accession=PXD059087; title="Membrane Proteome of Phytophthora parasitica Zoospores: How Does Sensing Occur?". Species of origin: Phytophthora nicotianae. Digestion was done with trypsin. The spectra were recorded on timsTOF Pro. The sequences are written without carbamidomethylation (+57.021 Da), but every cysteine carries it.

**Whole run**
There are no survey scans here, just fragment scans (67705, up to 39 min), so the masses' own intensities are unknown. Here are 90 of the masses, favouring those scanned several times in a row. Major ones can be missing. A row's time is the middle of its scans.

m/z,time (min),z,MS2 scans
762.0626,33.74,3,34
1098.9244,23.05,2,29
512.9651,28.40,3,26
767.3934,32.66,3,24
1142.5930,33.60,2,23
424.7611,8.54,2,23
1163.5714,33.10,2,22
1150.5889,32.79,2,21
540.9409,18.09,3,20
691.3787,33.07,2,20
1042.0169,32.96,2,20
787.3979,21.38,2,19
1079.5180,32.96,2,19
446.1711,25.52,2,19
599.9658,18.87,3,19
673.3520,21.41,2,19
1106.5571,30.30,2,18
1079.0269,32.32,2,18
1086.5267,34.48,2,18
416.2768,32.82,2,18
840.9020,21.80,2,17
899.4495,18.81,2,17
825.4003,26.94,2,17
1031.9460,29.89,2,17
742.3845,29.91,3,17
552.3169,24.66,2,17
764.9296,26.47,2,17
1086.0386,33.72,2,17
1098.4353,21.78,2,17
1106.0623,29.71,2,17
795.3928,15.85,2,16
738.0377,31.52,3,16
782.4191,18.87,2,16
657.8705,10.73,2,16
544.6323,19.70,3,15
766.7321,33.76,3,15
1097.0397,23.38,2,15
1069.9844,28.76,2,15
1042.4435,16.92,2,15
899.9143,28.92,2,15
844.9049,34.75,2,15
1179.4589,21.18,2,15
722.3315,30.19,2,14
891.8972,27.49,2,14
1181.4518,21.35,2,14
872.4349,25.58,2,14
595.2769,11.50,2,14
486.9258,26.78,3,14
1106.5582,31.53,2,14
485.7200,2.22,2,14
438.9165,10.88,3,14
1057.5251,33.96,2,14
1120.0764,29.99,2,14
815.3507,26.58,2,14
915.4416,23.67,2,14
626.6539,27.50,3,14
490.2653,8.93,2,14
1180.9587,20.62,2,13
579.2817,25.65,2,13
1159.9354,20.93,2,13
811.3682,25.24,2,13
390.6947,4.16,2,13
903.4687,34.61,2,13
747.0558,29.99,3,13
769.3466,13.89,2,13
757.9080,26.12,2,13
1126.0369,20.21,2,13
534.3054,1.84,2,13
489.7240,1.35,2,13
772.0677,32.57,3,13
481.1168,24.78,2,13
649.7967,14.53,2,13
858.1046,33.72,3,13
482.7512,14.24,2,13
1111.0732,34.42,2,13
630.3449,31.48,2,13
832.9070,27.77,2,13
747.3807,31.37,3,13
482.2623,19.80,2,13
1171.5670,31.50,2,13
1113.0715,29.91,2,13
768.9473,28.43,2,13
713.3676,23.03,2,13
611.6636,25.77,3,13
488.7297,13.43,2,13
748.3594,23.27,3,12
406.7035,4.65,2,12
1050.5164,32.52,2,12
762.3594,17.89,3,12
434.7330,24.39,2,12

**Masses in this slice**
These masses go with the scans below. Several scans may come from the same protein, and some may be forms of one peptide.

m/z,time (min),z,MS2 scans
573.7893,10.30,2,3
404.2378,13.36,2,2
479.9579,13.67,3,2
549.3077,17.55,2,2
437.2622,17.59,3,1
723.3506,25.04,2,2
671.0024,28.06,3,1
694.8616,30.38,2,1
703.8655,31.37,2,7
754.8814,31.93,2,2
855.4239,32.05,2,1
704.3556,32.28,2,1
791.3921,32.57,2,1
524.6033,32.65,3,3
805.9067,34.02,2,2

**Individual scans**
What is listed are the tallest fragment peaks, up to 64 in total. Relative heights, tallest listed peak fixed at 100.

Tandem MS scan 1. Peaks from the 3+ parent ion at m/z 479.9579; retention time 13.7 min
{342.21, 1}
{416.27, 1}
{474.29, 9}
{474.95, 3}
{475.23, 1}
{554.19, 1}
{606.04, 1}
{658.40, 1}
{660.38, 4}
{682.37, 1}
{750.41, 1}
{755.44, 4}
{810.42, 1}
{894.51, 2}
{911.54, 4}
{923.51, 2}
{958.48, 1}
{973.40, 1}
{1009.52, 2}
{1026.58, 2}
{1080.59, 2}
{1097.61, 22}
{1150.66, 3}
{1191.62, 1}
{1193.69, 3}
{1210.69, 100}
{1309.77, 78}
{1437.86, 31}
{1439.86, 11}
Assignment: KVIADRPLEQLR
Confidence: 99%
Peak annotations: b_6++ = 342.21, precursor-NH3+++ = 474.29, y_5 = 658.40, y_6 = 755.44, y_7-NH3 = 894.51, y_7 = 911.54, y_8 = 1026.58, y_9-NH3 = 1080.59, y_9 = 1097.61, b_10 = 1150.66, y_10 = 1210.69, y_11 = 1309.77, precursor = 1437.86

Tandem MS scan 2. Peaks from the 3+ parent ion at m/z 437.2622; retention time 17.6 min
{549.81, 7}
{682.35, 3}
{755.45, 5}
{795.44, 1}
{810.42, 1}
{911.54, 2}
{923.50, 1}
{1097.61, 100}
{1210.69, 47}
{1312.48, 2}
Compared with scan 1, the neutral mass is about 128.09 Da lighter. The peaks in common include that scan's y_6, y_7, y_9 and y_10.
Assignment: VIADRPLEQLR
Confidence: 90%
Peak annotations: y_6 = 755.45, y_7 = 911.54, y_9 = 1097.61, y_10 = 1210.69

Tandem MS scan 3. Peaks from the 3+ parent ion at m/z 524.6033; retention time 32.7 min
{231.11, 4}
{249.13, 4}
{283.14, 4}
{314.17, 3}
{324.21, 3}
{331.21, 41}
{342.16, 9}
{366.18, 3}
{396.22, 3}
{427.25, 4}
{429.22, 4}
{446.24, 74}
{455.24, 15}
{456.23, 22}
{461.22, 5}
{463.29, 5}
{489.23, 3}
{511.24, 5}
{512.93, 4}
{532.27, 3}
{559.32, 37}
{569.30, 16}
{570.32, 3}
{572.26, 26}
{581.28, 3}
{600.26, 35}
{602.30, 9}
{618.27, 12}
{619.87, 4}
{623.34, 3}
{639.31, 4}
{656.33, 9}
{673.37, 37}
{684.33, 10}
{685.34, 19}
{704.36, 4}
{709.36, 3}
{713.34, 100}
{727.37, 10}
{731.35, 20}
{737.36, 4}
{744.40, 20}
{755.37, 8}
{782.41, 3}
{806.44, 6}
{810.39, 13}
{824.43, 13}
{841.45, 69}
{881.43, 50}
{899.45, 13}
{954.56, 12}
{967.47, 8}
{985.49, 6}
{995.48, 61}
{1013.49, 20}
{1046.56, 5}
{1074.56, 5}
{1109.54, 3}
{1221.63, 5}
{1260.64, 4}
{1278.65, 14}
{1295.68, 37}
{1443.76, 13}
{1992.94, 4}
Assignment: EFGFHLPANIDVGR
Confidence: 99%
Peak annotations: internal PAN = 283.14, y_3 = 331.21, internal GFH = 342.16, b_6++ = 366.18, internal LPAN = 396.22, y_4 = 446.24, internal GFHL = 455.24, y_5 = 559.32, b_5-H2O = 600.26, b_5 = 618.27, y_6-NH3 = 656.33, y_6 = 673.37, b_6-H2O = 713.34, y_7-NH3 = 727.37, b_6 = 731.35, y_7 = 744.40, b_7-H2O = 810.39, y_8-NH3 = 824.43, y_8 = 841.45, b_8-H2O = 881.43, b_8 = 899.45, a_9 = 985.49, b_9-H2O = 995.48, b_9 = 1013.49, b_10-NH3 = 1109.54, y_11-NH3 = 1221.63, y_12-NH3 = 1278.65, y_12 = 1295.68

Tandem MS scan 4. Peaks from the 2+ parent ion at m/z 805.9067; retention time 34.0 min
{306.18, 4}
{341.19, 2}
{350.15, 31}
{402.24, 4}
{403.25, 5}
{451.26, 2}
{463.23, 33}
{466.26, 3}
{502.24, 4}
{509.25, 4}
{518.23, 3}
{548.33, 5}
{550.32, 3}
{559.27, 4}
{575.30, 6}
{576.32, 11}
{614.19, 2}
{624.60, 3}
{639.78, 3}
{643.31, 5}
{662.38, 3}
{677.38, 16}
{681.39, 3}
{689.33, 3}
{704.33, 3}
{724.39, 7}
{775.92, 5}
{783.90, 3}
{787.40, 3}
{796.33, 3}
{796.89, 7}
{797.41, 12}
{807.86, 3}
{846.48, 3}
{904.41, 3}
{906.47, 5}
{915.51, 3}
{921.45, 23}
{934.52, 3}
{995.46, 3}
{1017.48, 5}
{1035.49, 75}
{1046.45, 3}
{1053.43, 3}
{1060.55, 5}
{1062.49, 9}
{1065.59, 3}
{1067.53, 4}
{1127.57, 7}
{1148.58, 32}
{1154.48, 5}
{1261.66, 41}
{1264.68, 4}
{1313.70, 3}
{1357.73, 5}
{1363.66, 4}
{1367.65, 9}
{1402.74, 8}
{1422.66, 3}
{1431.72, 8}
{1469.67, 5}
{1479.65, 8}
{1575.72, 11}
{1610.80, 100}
Assignment: YWLINDEGAFVQR
Confidence: 99%
Peak annotations: b_2 = 350.15, y_3 = 402.24, b_3 = 463.23, y_9-H2O++ = 509.25, a_4 = 548.33, b_4 = 576.32, y_6 = 677.38, y_8 = 921.45, y_9-H2O = 1017.48, y_9 = 1035.49, b_9 = 1062.49, y_10 = 1148.58, y_11 = 1261.66, precursor = 1610.80

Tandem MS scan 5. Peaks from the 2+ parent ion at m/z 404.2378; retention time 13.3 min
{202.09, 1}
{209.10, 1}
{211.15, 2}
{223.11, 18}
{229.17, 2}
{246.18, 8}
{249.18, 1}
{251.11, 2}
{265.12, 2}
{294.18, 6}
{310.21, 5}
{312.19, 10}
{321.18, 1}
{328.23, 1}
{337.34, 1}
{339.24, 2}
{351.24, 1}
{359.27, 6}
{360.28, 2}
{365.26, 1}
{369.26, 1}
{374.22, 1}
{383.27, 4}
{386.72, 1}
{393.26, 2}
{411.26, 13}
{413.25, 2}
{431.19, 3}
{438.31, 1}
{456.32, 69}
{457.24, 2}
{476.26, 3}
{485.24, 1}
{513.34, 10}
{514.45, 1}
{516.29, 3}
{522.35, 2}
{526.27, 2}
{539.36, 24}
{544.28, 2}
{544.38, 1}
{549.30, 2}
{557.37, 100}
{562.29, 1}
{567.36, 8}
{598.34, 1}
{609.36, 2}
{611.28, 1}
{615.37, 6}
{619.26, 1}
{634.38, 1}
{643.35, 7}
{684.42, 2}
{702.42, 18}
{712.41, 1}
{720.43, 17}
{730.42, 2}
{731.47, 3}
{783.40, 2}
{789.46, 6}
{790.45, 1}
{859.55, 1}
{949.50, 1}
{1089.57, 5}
Assignment: SYTPLVK
Confidence: 90%
Lower-ranked matches: SYTPIVK (confidence 5%)
The I/L forms fit the peaks equally well.
Peak annotations (top candidate): internal PL = 211.15, a_2 = 223.11, y_2 = 246.18, b_2 = 251.11, internal YT = 265.12, internal TPL-H2O = 294.18, internal PLV = 310.21, internal TPL = 312.19, y_3 = 359.27, internal TPLV = 411.26, b_4-H2O = 431.19, y_4-H2O = 438.31, y_4 = 456.32, y_5-H2O = 539.36, b_5-H2O = 544.28, y_5 = 557.37, b_5 = 562.29, b_6-H2O = 643.35, y_6-H2O = 702.42, y_6 = 720.43

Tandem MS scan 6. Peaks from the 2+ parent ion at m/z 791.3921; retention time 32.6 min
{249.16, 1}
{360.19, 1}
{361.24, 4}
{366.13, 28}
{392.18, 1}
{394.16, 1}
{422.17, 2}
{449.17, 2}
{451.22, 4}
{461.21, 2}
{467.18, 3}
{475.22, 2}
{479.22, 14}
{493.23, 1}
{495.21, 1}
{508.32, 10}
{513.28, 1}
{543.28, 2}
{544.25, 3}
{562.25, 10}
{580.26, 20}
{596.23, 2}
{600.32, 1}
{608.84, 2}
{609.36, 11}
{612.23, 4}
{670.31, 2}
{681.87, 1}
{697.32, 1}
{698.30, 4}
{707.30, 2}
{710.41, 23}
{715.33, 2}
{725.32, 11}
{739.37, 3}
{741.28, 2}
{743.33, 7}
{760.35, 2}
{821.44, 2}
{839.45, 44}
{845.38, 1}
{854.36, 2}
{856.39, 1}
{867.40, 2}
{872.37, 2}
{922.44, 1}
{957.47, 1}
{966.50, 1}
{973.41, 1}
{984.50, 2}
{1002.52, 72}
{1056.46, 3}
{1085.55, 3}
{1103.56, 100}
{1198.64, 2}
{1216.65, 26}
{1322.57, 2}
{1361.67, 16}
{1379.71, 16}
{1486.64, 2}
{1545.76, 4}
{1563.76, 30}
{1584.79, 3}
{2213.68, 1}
Assignment: SDYLTYETTFTLK
Confidence: 99%
Peak annotations: y_3 = 361.24, b_3 = 366.13, internal DYL = 392.18, internal TYE = 394.16, a_4 = 451.22, b_4 = 479.22, internal DYLT = 493.23, internal TYET = 495.21, y_4 = 508.32, y_9-H2O++ = 543.28, b_5-H2O = 562.25, b_5 = 580.26, y_5 = 609.36, y_6 = 710.41, a_6 = 715.33, b_6-H2O = 725.32, b_6 = 743.33, y_7-H2O = 821.44, y_7 = 839.45, b_7-H2O = 854.36, b_7 = 872.37, b_8 = 973.41, y_8-H2O = 984.50, y_8 = 1002.52, b_9-H2O = 1056.46, y_9-H2O = 1085.55, y_9 = 1103.56, y_10-H2O = 1198.64, y_10 = 1216.65, b_11 = 1322.57, y_11 = 1379.71

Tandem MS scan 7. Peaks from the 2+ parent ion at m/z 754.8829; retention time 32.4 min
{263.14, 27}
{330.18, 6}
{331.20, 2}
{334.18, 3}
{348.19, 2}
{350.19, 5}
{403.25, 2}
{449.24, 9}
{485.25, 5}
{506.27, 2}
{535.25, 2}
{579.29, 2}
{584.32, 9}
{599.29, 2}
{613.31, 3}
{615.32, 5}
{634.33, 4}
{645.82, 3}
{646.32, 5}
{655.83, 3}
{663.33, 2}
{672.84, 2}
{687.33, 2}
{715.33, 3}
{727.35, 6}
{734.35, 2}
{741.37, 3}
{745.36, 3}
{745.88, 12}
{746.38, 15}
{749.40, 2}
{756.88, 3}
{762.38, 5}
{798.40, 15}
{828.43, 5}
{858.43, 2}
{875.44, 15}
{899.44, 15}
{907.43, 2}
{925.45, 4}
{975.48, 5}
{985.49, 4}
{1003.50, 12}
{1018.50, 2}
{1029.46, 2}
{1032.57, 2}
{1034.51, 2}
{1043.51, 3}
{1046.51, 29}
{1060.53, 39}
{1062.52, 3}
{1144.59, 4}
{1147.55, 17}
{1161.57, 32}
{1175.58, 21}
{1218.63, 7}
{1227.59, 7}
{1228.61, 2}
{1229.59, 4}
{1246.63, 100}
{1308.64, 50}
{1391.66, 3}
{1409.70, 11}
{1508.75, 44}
Assignment: VTFTGQQYHLAPF
Confidence: 99%
Peak annotations: y_2 = 263.14, b_3-H2O = 330.18, b_3 = 348.19, b_4 = 449.24, internal YHLA = 485.25, b_5 = 506.27, b_10-H2O++ = 579.29, y_5 = 584.32, b_6 = 634.33, y_11-H2O++ = 645.82, y_11-NH3++ = 646.32, b_12-H2O++ = 663.33, b_7-NH3 = 745.36, precursor-H2O++ = 745.88, precursor-NH3++ = 746.38, b_7 = 762.38, y_7 = 875.44, b_8-H2O = 907.43, b_8 = 925.45, y_8 = 1003.50, a_9 = 1034.51, y_9-NH3 = 1043.51, y_9 = 1060.53, b_9 = 1062.52, y_10 = 1161.57, b_10 = 1175.58, a_11 = 1218.63, b_11-H2O = 1228.61, b_11-NH3 = 1229.59, b_11 = 1246.63, y_11 = 1308.64, y_12-H2O = 1391.66, y_12 = 1409.70, precursor = 1508.75

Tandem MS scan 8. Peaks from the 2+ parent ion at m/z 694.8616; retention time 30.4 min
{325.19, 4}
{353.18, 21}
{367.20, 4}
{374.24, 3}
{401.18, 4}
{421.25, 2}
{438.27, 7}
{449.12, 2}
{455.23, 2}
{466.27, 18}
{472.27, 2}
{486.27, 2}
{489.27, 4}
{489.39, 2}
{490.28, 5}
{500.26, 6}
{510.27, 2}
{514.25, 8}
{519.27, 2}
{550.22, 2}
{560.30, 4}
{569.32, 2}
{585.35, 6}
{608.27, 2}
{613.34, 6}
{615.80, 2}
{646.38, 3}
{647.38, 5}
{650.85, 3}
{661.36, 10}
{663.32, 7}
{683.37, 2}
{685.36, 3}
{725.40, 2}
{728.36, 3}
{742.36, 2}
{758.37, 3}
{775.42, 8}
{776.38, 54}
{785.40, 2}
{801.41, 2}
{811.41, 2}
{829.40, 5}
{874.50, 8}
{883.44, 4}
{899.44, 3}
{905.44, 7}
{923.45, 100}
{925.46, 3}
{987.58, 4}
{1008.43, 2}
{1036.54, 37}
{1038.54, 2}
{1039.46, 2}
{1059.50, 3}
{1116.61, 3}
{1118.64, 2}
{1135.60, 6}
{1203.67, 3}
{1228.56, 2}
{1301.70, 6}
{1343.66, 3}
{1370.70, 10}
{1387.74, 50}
Assignment: D(-18.01)GVVLFDTADVQK
Confidence: 85%
Lower-ranked matches: something unlisted (confidence 15%)
Peak annotations: a_4 = 325.19, b_4 = 353.18, y_3 = 374.24, a_5 = 438.27, b_5 = 466.27, y_4 = 489.27, y_5 = 560.30, b_6 = 613.34, y_6 = 661.36, b_7 = 728.36, y_7-H2O = 758.37, y_7 = 776.38, b_8 = 829.40, y_8-H2O = 905.44, y_8 = 923.45, y_9 = 1036.54, y_10 = 1135.60

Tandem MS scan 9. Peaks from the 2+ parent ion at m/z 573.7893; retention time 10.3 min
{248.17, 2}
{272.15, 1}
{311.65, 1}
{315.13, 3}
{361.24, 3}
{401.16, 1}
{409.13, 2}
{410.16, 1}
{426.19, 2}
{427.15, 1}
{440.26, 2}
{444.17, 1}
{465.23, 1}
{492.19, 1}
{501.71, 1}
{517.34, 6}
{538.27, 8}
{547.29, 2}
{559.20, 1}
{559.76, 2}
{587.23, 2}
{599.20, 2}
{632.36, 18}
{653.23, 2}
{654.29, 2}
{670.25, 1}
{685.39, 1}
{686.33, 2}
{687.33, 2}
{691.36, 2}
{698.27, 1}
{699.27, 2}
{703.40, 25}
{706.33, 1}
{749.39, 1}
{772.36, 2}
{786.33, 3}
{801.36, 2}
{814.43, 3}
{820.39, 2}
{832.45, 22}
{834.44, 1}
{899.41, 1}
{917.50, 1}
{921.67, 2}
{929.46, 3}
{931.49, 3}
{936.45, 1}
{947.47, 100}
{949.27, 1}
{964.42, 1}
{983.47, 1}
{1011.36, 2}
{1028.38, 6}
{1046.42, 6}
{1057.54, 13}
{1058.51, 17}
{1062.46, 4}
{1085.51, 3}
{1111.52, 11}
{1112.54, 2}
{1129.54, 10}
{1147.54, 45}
Assignment: AQDEADGVITK
Confidence: 99%
Peak annotations: b_3 = 315.13, y_3 = 361.24, b_4-NH3 = 427.15, b_4 = 444.17, y_9-H2O++ = 465.23, y_5 = 517.34, y_10++ = 538.27, y_6 = 632.36, y_7-H2O = 685.39, y_7 = 703.40, b_8 = 786.33, y_8-H2O = 814.43, y_8 = 832.45, b_9 = 899.41, y_9-H2O = 929.46, y_9 = 947.47, y_10-NH3 = 1058.51

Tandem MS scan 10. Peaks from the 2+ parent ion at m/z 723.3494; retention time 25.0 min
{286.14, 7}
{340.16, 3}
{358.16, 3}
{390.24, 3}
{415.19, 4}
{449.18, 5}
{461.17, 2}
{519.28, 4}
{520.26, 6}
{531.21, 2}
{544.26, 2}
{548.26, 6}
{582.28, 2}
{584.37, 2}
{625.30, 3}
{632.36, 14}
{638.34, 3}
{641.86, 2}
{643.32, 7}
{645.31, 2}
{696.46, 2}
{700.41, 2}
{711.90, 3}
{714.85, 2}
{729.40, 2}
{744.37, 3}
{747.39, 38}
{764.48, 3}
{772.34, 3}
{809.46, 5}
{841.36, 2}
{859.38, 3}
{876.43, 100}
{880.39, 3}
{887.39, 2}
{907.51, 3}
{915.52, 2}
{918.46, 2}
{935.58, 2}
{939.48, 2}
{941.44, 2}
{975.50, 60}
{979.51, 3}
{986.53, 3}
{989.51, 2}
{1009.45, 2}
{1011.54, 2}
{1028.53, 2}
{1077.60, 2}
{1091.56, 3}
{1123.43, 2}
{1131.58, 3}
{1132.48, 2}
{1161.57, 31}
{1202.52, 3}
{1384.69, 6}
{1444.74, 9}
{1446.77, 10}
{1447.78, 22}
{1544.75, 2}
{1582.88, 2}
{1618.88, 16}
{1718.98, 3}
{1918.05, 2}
Assignment: none found

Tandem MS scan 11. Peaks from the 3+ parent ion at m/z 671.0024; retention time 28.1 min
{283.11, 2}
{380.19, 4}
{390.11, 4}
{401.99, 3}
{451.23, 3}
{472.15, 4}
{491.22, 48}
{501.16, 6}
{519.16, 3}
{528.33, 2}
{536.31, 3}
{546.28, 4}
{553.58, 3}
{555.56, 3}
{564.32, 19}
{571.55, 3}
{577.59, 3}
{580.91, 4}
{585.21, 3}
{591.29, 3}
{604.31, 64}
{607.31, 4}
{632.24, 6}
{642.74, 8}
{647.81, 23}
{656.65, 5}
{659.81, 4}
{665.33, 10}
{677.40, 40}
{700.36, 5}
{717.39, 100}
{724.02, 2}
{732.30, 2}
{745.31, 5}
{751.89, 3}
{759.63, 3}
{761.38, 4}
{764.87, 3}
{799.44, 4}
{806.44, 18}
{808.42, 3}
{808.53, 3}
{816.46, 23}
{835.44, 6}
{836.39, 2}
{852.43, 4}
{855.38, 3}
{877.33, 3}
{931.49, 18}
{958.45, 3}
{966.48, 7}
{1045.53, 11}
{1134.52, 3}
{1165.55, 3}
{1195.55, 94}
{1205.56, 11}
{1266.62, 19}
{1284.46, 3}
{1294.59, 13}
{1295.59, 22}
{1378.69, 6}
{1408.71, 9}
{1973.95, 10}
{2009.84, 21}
Assignment: LHEALIECNDVLLSNDR
Confidence: 99%
Peak annotations: b_3 = 380.19, b_4 = 451.23, y_4 = 491.22, internal ECND = 519.16, b_5 = 564.32, y_5 = 604.31, b_11++ = 647.81, precursor-NH3+++ = 665.33, b_6 = 677.40, y_6-NH3 = 700.36, y_6 = 717.39, b_13-H2O++ = 751.89, y_7-NH3 = 799.44, b_7 = 806.44, y_7 = 816.46, b_15-H2O++ = 852.43, y_8 = 931.49, b_8 = 966.48, y_9 = 1045.53, b_10 = 1195.55, y_10 = 1205.56

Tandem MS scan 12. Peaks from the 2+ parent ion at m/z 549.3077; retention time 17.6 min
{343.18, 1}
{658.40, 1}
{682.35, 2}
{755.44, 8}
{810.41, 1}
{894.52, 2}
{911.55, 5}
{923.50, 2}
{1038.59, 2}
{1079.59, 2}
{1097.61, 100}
Against scan 1, this peptide measures about 340.25 Da lighter. Recurring here: that scan's y_5, y_6 and y_7. Moved by the same mass: that scan's b_10 to 810.41 (b_7 here).
Assignment: ADRPLEQLR
Confidence: 99%
Peak annotations: b_3 = 343.18, y_5 = 658.40, b_6 = 682.35, y_6 = 755.44, b_7 = 810.41, y_7-NH3 = 894.52, y_7 = 911.55, b_8 = 923.50, precursor = 1097.61

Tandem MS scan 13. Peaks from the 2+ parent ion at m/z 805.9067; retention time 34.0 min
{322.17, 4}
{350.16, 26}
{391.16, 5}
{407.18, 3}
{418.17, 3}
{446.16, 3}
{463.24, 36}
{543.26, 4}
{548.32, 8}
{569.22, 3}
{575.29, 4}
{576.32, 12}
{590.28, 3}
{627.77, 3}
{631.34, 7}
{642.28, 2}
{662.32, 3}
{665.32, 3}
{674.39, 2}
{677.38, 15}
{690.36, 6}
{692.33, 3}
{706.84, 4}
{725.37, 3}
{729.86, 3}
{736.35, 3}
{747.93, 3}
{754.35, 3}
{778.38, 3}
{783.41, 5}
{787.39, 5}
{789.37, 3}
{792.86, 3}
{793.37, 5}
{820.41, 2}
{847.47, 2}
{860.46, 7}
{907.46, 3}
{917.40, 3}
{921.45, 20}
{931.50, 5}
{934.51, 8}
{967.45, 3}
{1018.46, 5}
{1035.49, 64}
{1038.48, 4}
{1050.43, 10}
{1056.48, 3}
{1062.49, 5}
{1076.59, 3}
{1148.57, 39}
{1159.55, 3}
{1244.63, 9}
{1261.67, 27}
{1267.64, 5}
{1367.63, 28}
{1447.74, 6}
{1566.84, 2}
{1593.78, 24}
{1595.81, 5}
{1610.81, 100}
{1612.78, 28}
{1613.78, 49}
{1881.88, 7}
The same precursor as scan 4 and at about the same time. Shared peaks include scan 4's b_3, b_4, b_9, y_6, y_8, y_9, y_10 and y_11.
Assignment: YWLINDEGAFVQR
Confidence: 99%
Peak annotations: b_2 = 350.16, b_3 = 463.24, b_4 = 576.32, y_11++ = 631.34, y_6 = 677.38, b_5 = 690.36, b_6-H2O = 787.39, b_7-NH3 = 917.40, y_8 = 921.45, y_9-NH3 = 1018.46, y_9 = 1035.49, b_9 = 1062.49, y_10 = 1148.57, y_11-NH3 = 1244.63, y_11 = 1261.67, y_12 = 1447.74, precursor = 1610.81

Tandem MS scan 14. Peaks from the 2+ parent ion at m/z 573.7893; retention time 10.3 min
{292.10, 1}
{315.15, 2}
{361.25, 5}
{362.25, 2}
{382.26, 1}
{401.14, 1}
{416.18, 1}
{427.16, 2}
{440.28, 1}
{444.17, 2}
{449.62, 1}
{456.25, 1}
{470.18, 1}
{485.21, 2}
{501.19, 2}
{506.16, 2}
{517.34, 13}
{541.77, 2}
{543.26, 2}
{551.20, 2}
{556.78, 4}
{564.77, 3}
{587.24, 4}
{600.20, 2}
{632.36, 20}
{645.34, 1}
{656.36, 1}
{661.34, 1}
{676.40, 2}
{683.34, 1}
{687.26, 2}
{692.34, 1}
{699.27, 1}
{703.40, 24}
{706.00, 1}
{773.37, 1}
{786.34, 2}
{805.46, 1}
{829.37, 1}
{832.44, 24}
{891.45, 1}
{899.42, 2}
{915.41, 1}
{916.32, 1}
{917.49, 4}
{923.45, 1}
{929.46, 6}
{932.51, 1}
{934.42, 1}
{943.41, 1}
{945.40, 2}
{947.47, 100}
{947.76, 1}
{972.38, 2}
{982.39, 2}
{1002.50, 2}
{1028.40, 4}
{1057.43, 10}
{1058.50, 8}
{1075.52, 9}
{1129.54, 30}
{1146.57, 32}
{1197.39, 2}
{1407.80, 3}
Same precursor as scan 9 and at about the same time. Shared peaks include scan 9's b_4, b_8, b_9, y_5, y_6, y_7, y_8 and y_9.
Assignment: AQDEADGVITK
Confidence: 99%
Peak annotations: a_4 = 416.18, b_4 = 444.17, y_5 = 517.34, precursor-H2O++ = 564.77, y_6 = 632.36, b_7 = 687.26, y_7 = 703.40, b_8 = 786.34, y_8 = 832.44, b_9 = 899.42, y_9-H2O = 929.46, y_9 = 947.47, y_10-NH3 = 1058.50, y_10 = 1075.52, precursor = 1146.57

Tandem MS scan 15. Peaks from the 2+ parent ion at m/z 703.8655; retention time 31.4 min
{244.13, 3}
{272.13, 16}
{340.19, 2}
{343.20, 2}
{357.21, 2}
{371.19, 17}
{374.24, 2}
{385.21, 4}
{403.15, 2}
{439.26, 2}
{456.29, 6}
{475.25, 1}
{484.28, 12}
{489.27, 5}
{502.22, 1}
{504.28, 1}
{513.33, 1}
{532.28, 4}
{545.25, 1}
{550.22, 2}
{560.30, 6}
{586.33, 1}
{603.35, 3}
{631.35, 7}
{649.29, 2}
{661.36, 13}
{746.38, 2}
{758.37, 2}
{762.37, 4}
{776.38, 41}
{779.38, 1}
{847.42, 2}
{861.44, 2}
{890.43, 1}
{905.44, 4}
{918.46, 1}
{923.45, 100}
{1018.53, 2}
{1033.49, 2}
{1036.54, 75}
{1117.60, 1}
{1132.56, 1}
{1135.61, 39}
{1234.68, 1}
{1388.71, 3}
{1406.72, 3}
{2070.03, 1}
Relative to scan 8, this peptide measures about 18.01 Da heavier. The peaks in common include that scan's y_3, y_4, y_5, y_6, y_7, y_8, y_9 and y_10. Shifted by that mass: that scan's b_4 to 371.19, b_5 to 484.28, b_6 to 631.35, b_7 to 746.38, b_8 to 847.42.
Assignment: DGVVLFDTADVQK
Confidence: 99%
Peak annotations: a_3 = 244.13, b_3 = 272.13, y_3-NH3 = 357.21, b_4 = 371.19, y_3 = 374.24, internal DTAD = 403.15, a_5 = 456.29, b_5 = 484.28, y_4 = 489.27, y_5 = 560.30, a_6 = 603.35, b_6 = 631.35, y_6 = 661.36, b_7 = 746.38, y_7-H2O = 758.37, y_7 = 776.38, b_8 = 847.42, y_8-H2O = 905.44, b_9 = 918.46, y_8 = 923.45, y_9-H2O = 1018.53, b_10 = 1033.49, y_9 = 1036.54, y_10-H2O = 1117.60, b_11 = 1132.56, y_10 = 1135.61, y_11 = 1234.68, precursor = 1406.72

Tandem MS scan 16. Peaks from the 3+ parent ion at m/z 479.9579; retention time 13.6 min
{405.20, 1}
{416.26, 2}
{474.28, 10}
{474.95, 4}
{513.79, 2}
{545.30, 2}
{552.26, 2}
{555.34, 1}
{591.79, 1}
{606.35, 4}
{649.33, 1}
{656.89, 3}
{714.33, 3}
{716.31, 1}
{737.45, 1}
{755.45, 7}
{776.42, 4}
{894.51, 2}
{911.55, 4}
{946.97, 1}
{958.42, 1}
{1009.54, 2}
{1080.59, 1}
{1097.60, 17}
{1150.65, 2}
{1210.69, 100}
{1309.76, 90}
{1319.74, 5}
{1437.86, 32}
Same precursor as scan 1 and at about the same time. The peaks in common include scan 1's b_10, y_6, y_7, y_9, y_10 and y_11.
Assignment: KVIADRPLEQLR
Confidence: 99%
Peak annotations: y_3 = 416.26, precursor-NH3+++ = 474.28, y_8++ = 513.79, y_4 = 545.30, y_6 = 755.45, y_7-NH3 = 894.51, y_7 = 911.55, y_8-NH3 = 1009.54, y_9-NH3 = 1080.59, y_9 = 1097.60, b_10 = 1150.65, y_10 = 1210.69, y_11 = 1309.76, precursor = 1437.86

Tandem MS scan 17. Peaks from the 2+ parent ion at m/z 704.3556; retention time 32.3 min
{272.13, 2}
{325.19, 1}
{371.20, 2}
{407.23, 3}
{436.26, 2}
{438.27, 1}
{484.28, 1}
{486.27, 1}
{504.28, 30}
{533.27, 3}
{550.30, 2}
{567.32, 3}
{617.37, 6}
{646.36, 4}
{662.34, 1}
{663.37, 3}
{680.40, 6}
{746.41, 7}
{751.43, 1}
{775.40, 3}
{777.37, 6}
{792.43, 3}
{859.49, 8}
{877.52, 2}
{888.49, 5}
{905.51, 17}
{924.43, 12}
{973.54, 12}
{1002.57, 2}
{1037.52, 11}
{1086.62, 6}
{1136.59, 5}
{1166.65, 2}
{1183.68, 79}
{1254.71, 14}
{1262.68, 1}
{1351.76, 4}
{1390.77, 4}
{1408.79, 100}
Relative to scan 15, this peptide measures about 0.98 Da heavier. Recurring here: scan 15's b_3, b_4 and b_5. Moved by the same mass: that scan's y_6 to 662.34, y_7 to 777.37, y_8 to 924.43, y_9 to 1037.52, y_10 to 1136.59.
Assignment: DGVVLFDTADVQ(+0.98)K
Confidence: 80%
Lower-ranked matches: something unlisted (confidence 20%)
Peak annotations: b_3 = 272.13, b_4 = 371.20, b_5 = 484.28, y_6 = 662.34, y_7 = 777.37, y_8 = 924.43, y_9 = 1037.52, y_10 = 1136.59

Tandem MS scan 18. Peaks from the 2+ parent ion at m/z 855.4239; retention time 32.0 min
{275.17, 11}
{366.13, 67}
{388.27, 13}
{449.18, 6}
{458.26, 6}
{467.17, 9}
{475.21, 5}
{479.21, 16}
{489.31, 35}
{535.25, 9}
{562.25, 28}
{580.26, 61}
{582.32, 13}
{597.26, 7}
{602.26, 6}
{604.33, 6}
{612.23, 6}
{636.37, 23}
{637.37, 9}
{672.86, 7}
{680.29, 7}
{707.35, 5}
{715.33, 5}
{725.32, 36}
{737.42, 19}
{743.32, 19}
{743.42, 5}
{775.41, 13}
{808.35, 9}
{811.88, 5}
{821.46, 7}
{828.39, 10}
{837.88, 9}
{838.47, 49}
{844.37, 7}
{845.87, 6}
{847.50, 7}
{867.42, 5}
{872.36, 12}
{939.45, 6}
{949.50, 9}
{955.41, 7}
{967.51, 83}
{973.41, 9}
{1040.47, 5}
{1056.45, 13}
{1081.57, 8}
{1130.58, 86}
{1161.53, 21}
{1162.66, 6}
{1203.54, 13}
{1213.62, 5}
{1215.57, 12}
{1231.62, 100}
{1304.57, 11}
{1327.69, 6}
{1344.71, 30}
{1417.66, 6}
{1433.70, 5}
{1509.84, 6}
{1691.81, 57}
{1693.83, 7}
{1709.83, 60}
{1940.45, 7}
Relative to scan 6, the neutral mass is about 128.06 Da heavier. Shared peaks include scan 6's b_3, b_4, b_5, b_6 and b_8. Moved by the same mass: that scan's y_3 to 489.31 (y_4 here), y_4 to 636.37 (y_5 here), y_5 to 737.42 (y_6 here), y_6 to 838.47 (y_7 here), y_7 to 967.51 (y_8 here).
Assignment: SDYLTYETTFTLKQ
Confidence: 99%
Peak annotations: y_2 = 275.17, b_3 = 366.13, b_4 = 479.21, y_4 = 489.31, b_5-H2O = 562.25, b_5 = 580.26, y_5 = 636.37, y_11++ = 672.86, a_6 = 715.33, y_6 = 737.42, b_6 = 743.32, y_7 = 838.47, y_8-H2O = 949.50, b_8-H2O = 955.41, y_8 = 967.51, b_8 = 973.41, b_9-H2O = 1056.45, y_9 = 1130.58, y_10-H2O = 1213.62, y_10 = 1231.62, b_11-H2O = 1304.57, y_11-NH3 = 1327.69, y_11 = 1344.71, b_12-H2O = 1417.66, precursor = 1709.83

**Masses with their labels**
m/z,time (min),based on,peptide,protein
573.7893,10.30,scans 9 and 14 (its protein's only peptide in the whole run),AQDEADGVITK,TRP C-terminal domain-containing protein (W2IHI0) (rests on one peptide)
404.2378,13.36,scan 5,SYTPLVK,Beta-galactosidase (A0A0W8AXP5)
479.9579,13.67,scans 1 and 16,KVIADRPLEQLR,Beta-galactosidase (A0A0W8AXP5)
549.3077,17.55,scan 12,ADRPLEQLR,Beta-galactosidase (A0A0W8AXP5)
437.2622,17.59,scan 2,VIADRPLEQLR,Beta-galactosidase (A0A0W8AXP5)
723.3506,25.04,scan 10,unknown,-
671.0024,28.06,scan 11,LHEALIECNDVLLSNDR,Beta-galactosidase (A0A0W8AXP5)
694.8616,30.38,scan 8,D(-18.01)GVVLFDTADVQK,Beta-galactosidase (A0A0W8AXP5)
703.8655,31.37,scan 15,DGVVLFDTADVQK,Beta-galactosidase (A0A0W8AXP5)
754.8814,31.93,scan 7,VTFTGQQYHLAPF,Beta-galactosidase (A0A0W8AXP5)
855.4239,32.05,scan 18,SDYLTYETTFTLKQ,Beta-galactosidase (A0A0W8AXP5)
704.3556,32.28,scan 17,DGVVLFDTADVQ(+0.98)K (uncertain),"Beta-galactosidase (A0A0W8AXP5), if the peptide is right"
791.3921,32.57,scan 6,SDYLTYETTFTLK,Beta-galactosidase (A0A0W8AXP5)
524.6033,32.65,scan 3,EFGFHLPANIDVGR,Beta-galactosidase (A0A0W8AXP5)
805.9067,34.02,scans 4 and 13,YWLINDEGAFVQR,Beta-galactosidase (A0A0W8AXP5)

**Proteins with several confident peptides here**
- Scans 1, 2, 3, 4, 5, 6, 7, 8, 11, 12, 13, 15, 16 and 18: 11 peptides of Beta-galactosidase (AM587_10015979, A0A0W8AXP5). These scans cover residues 1907-1923, 1972-1984, 1991-2003, 2012-2018, 2040-2051, 2057-2070, 2115-2128 and 2252-2264 of its 2334 residues. Scan 17 may belong here too.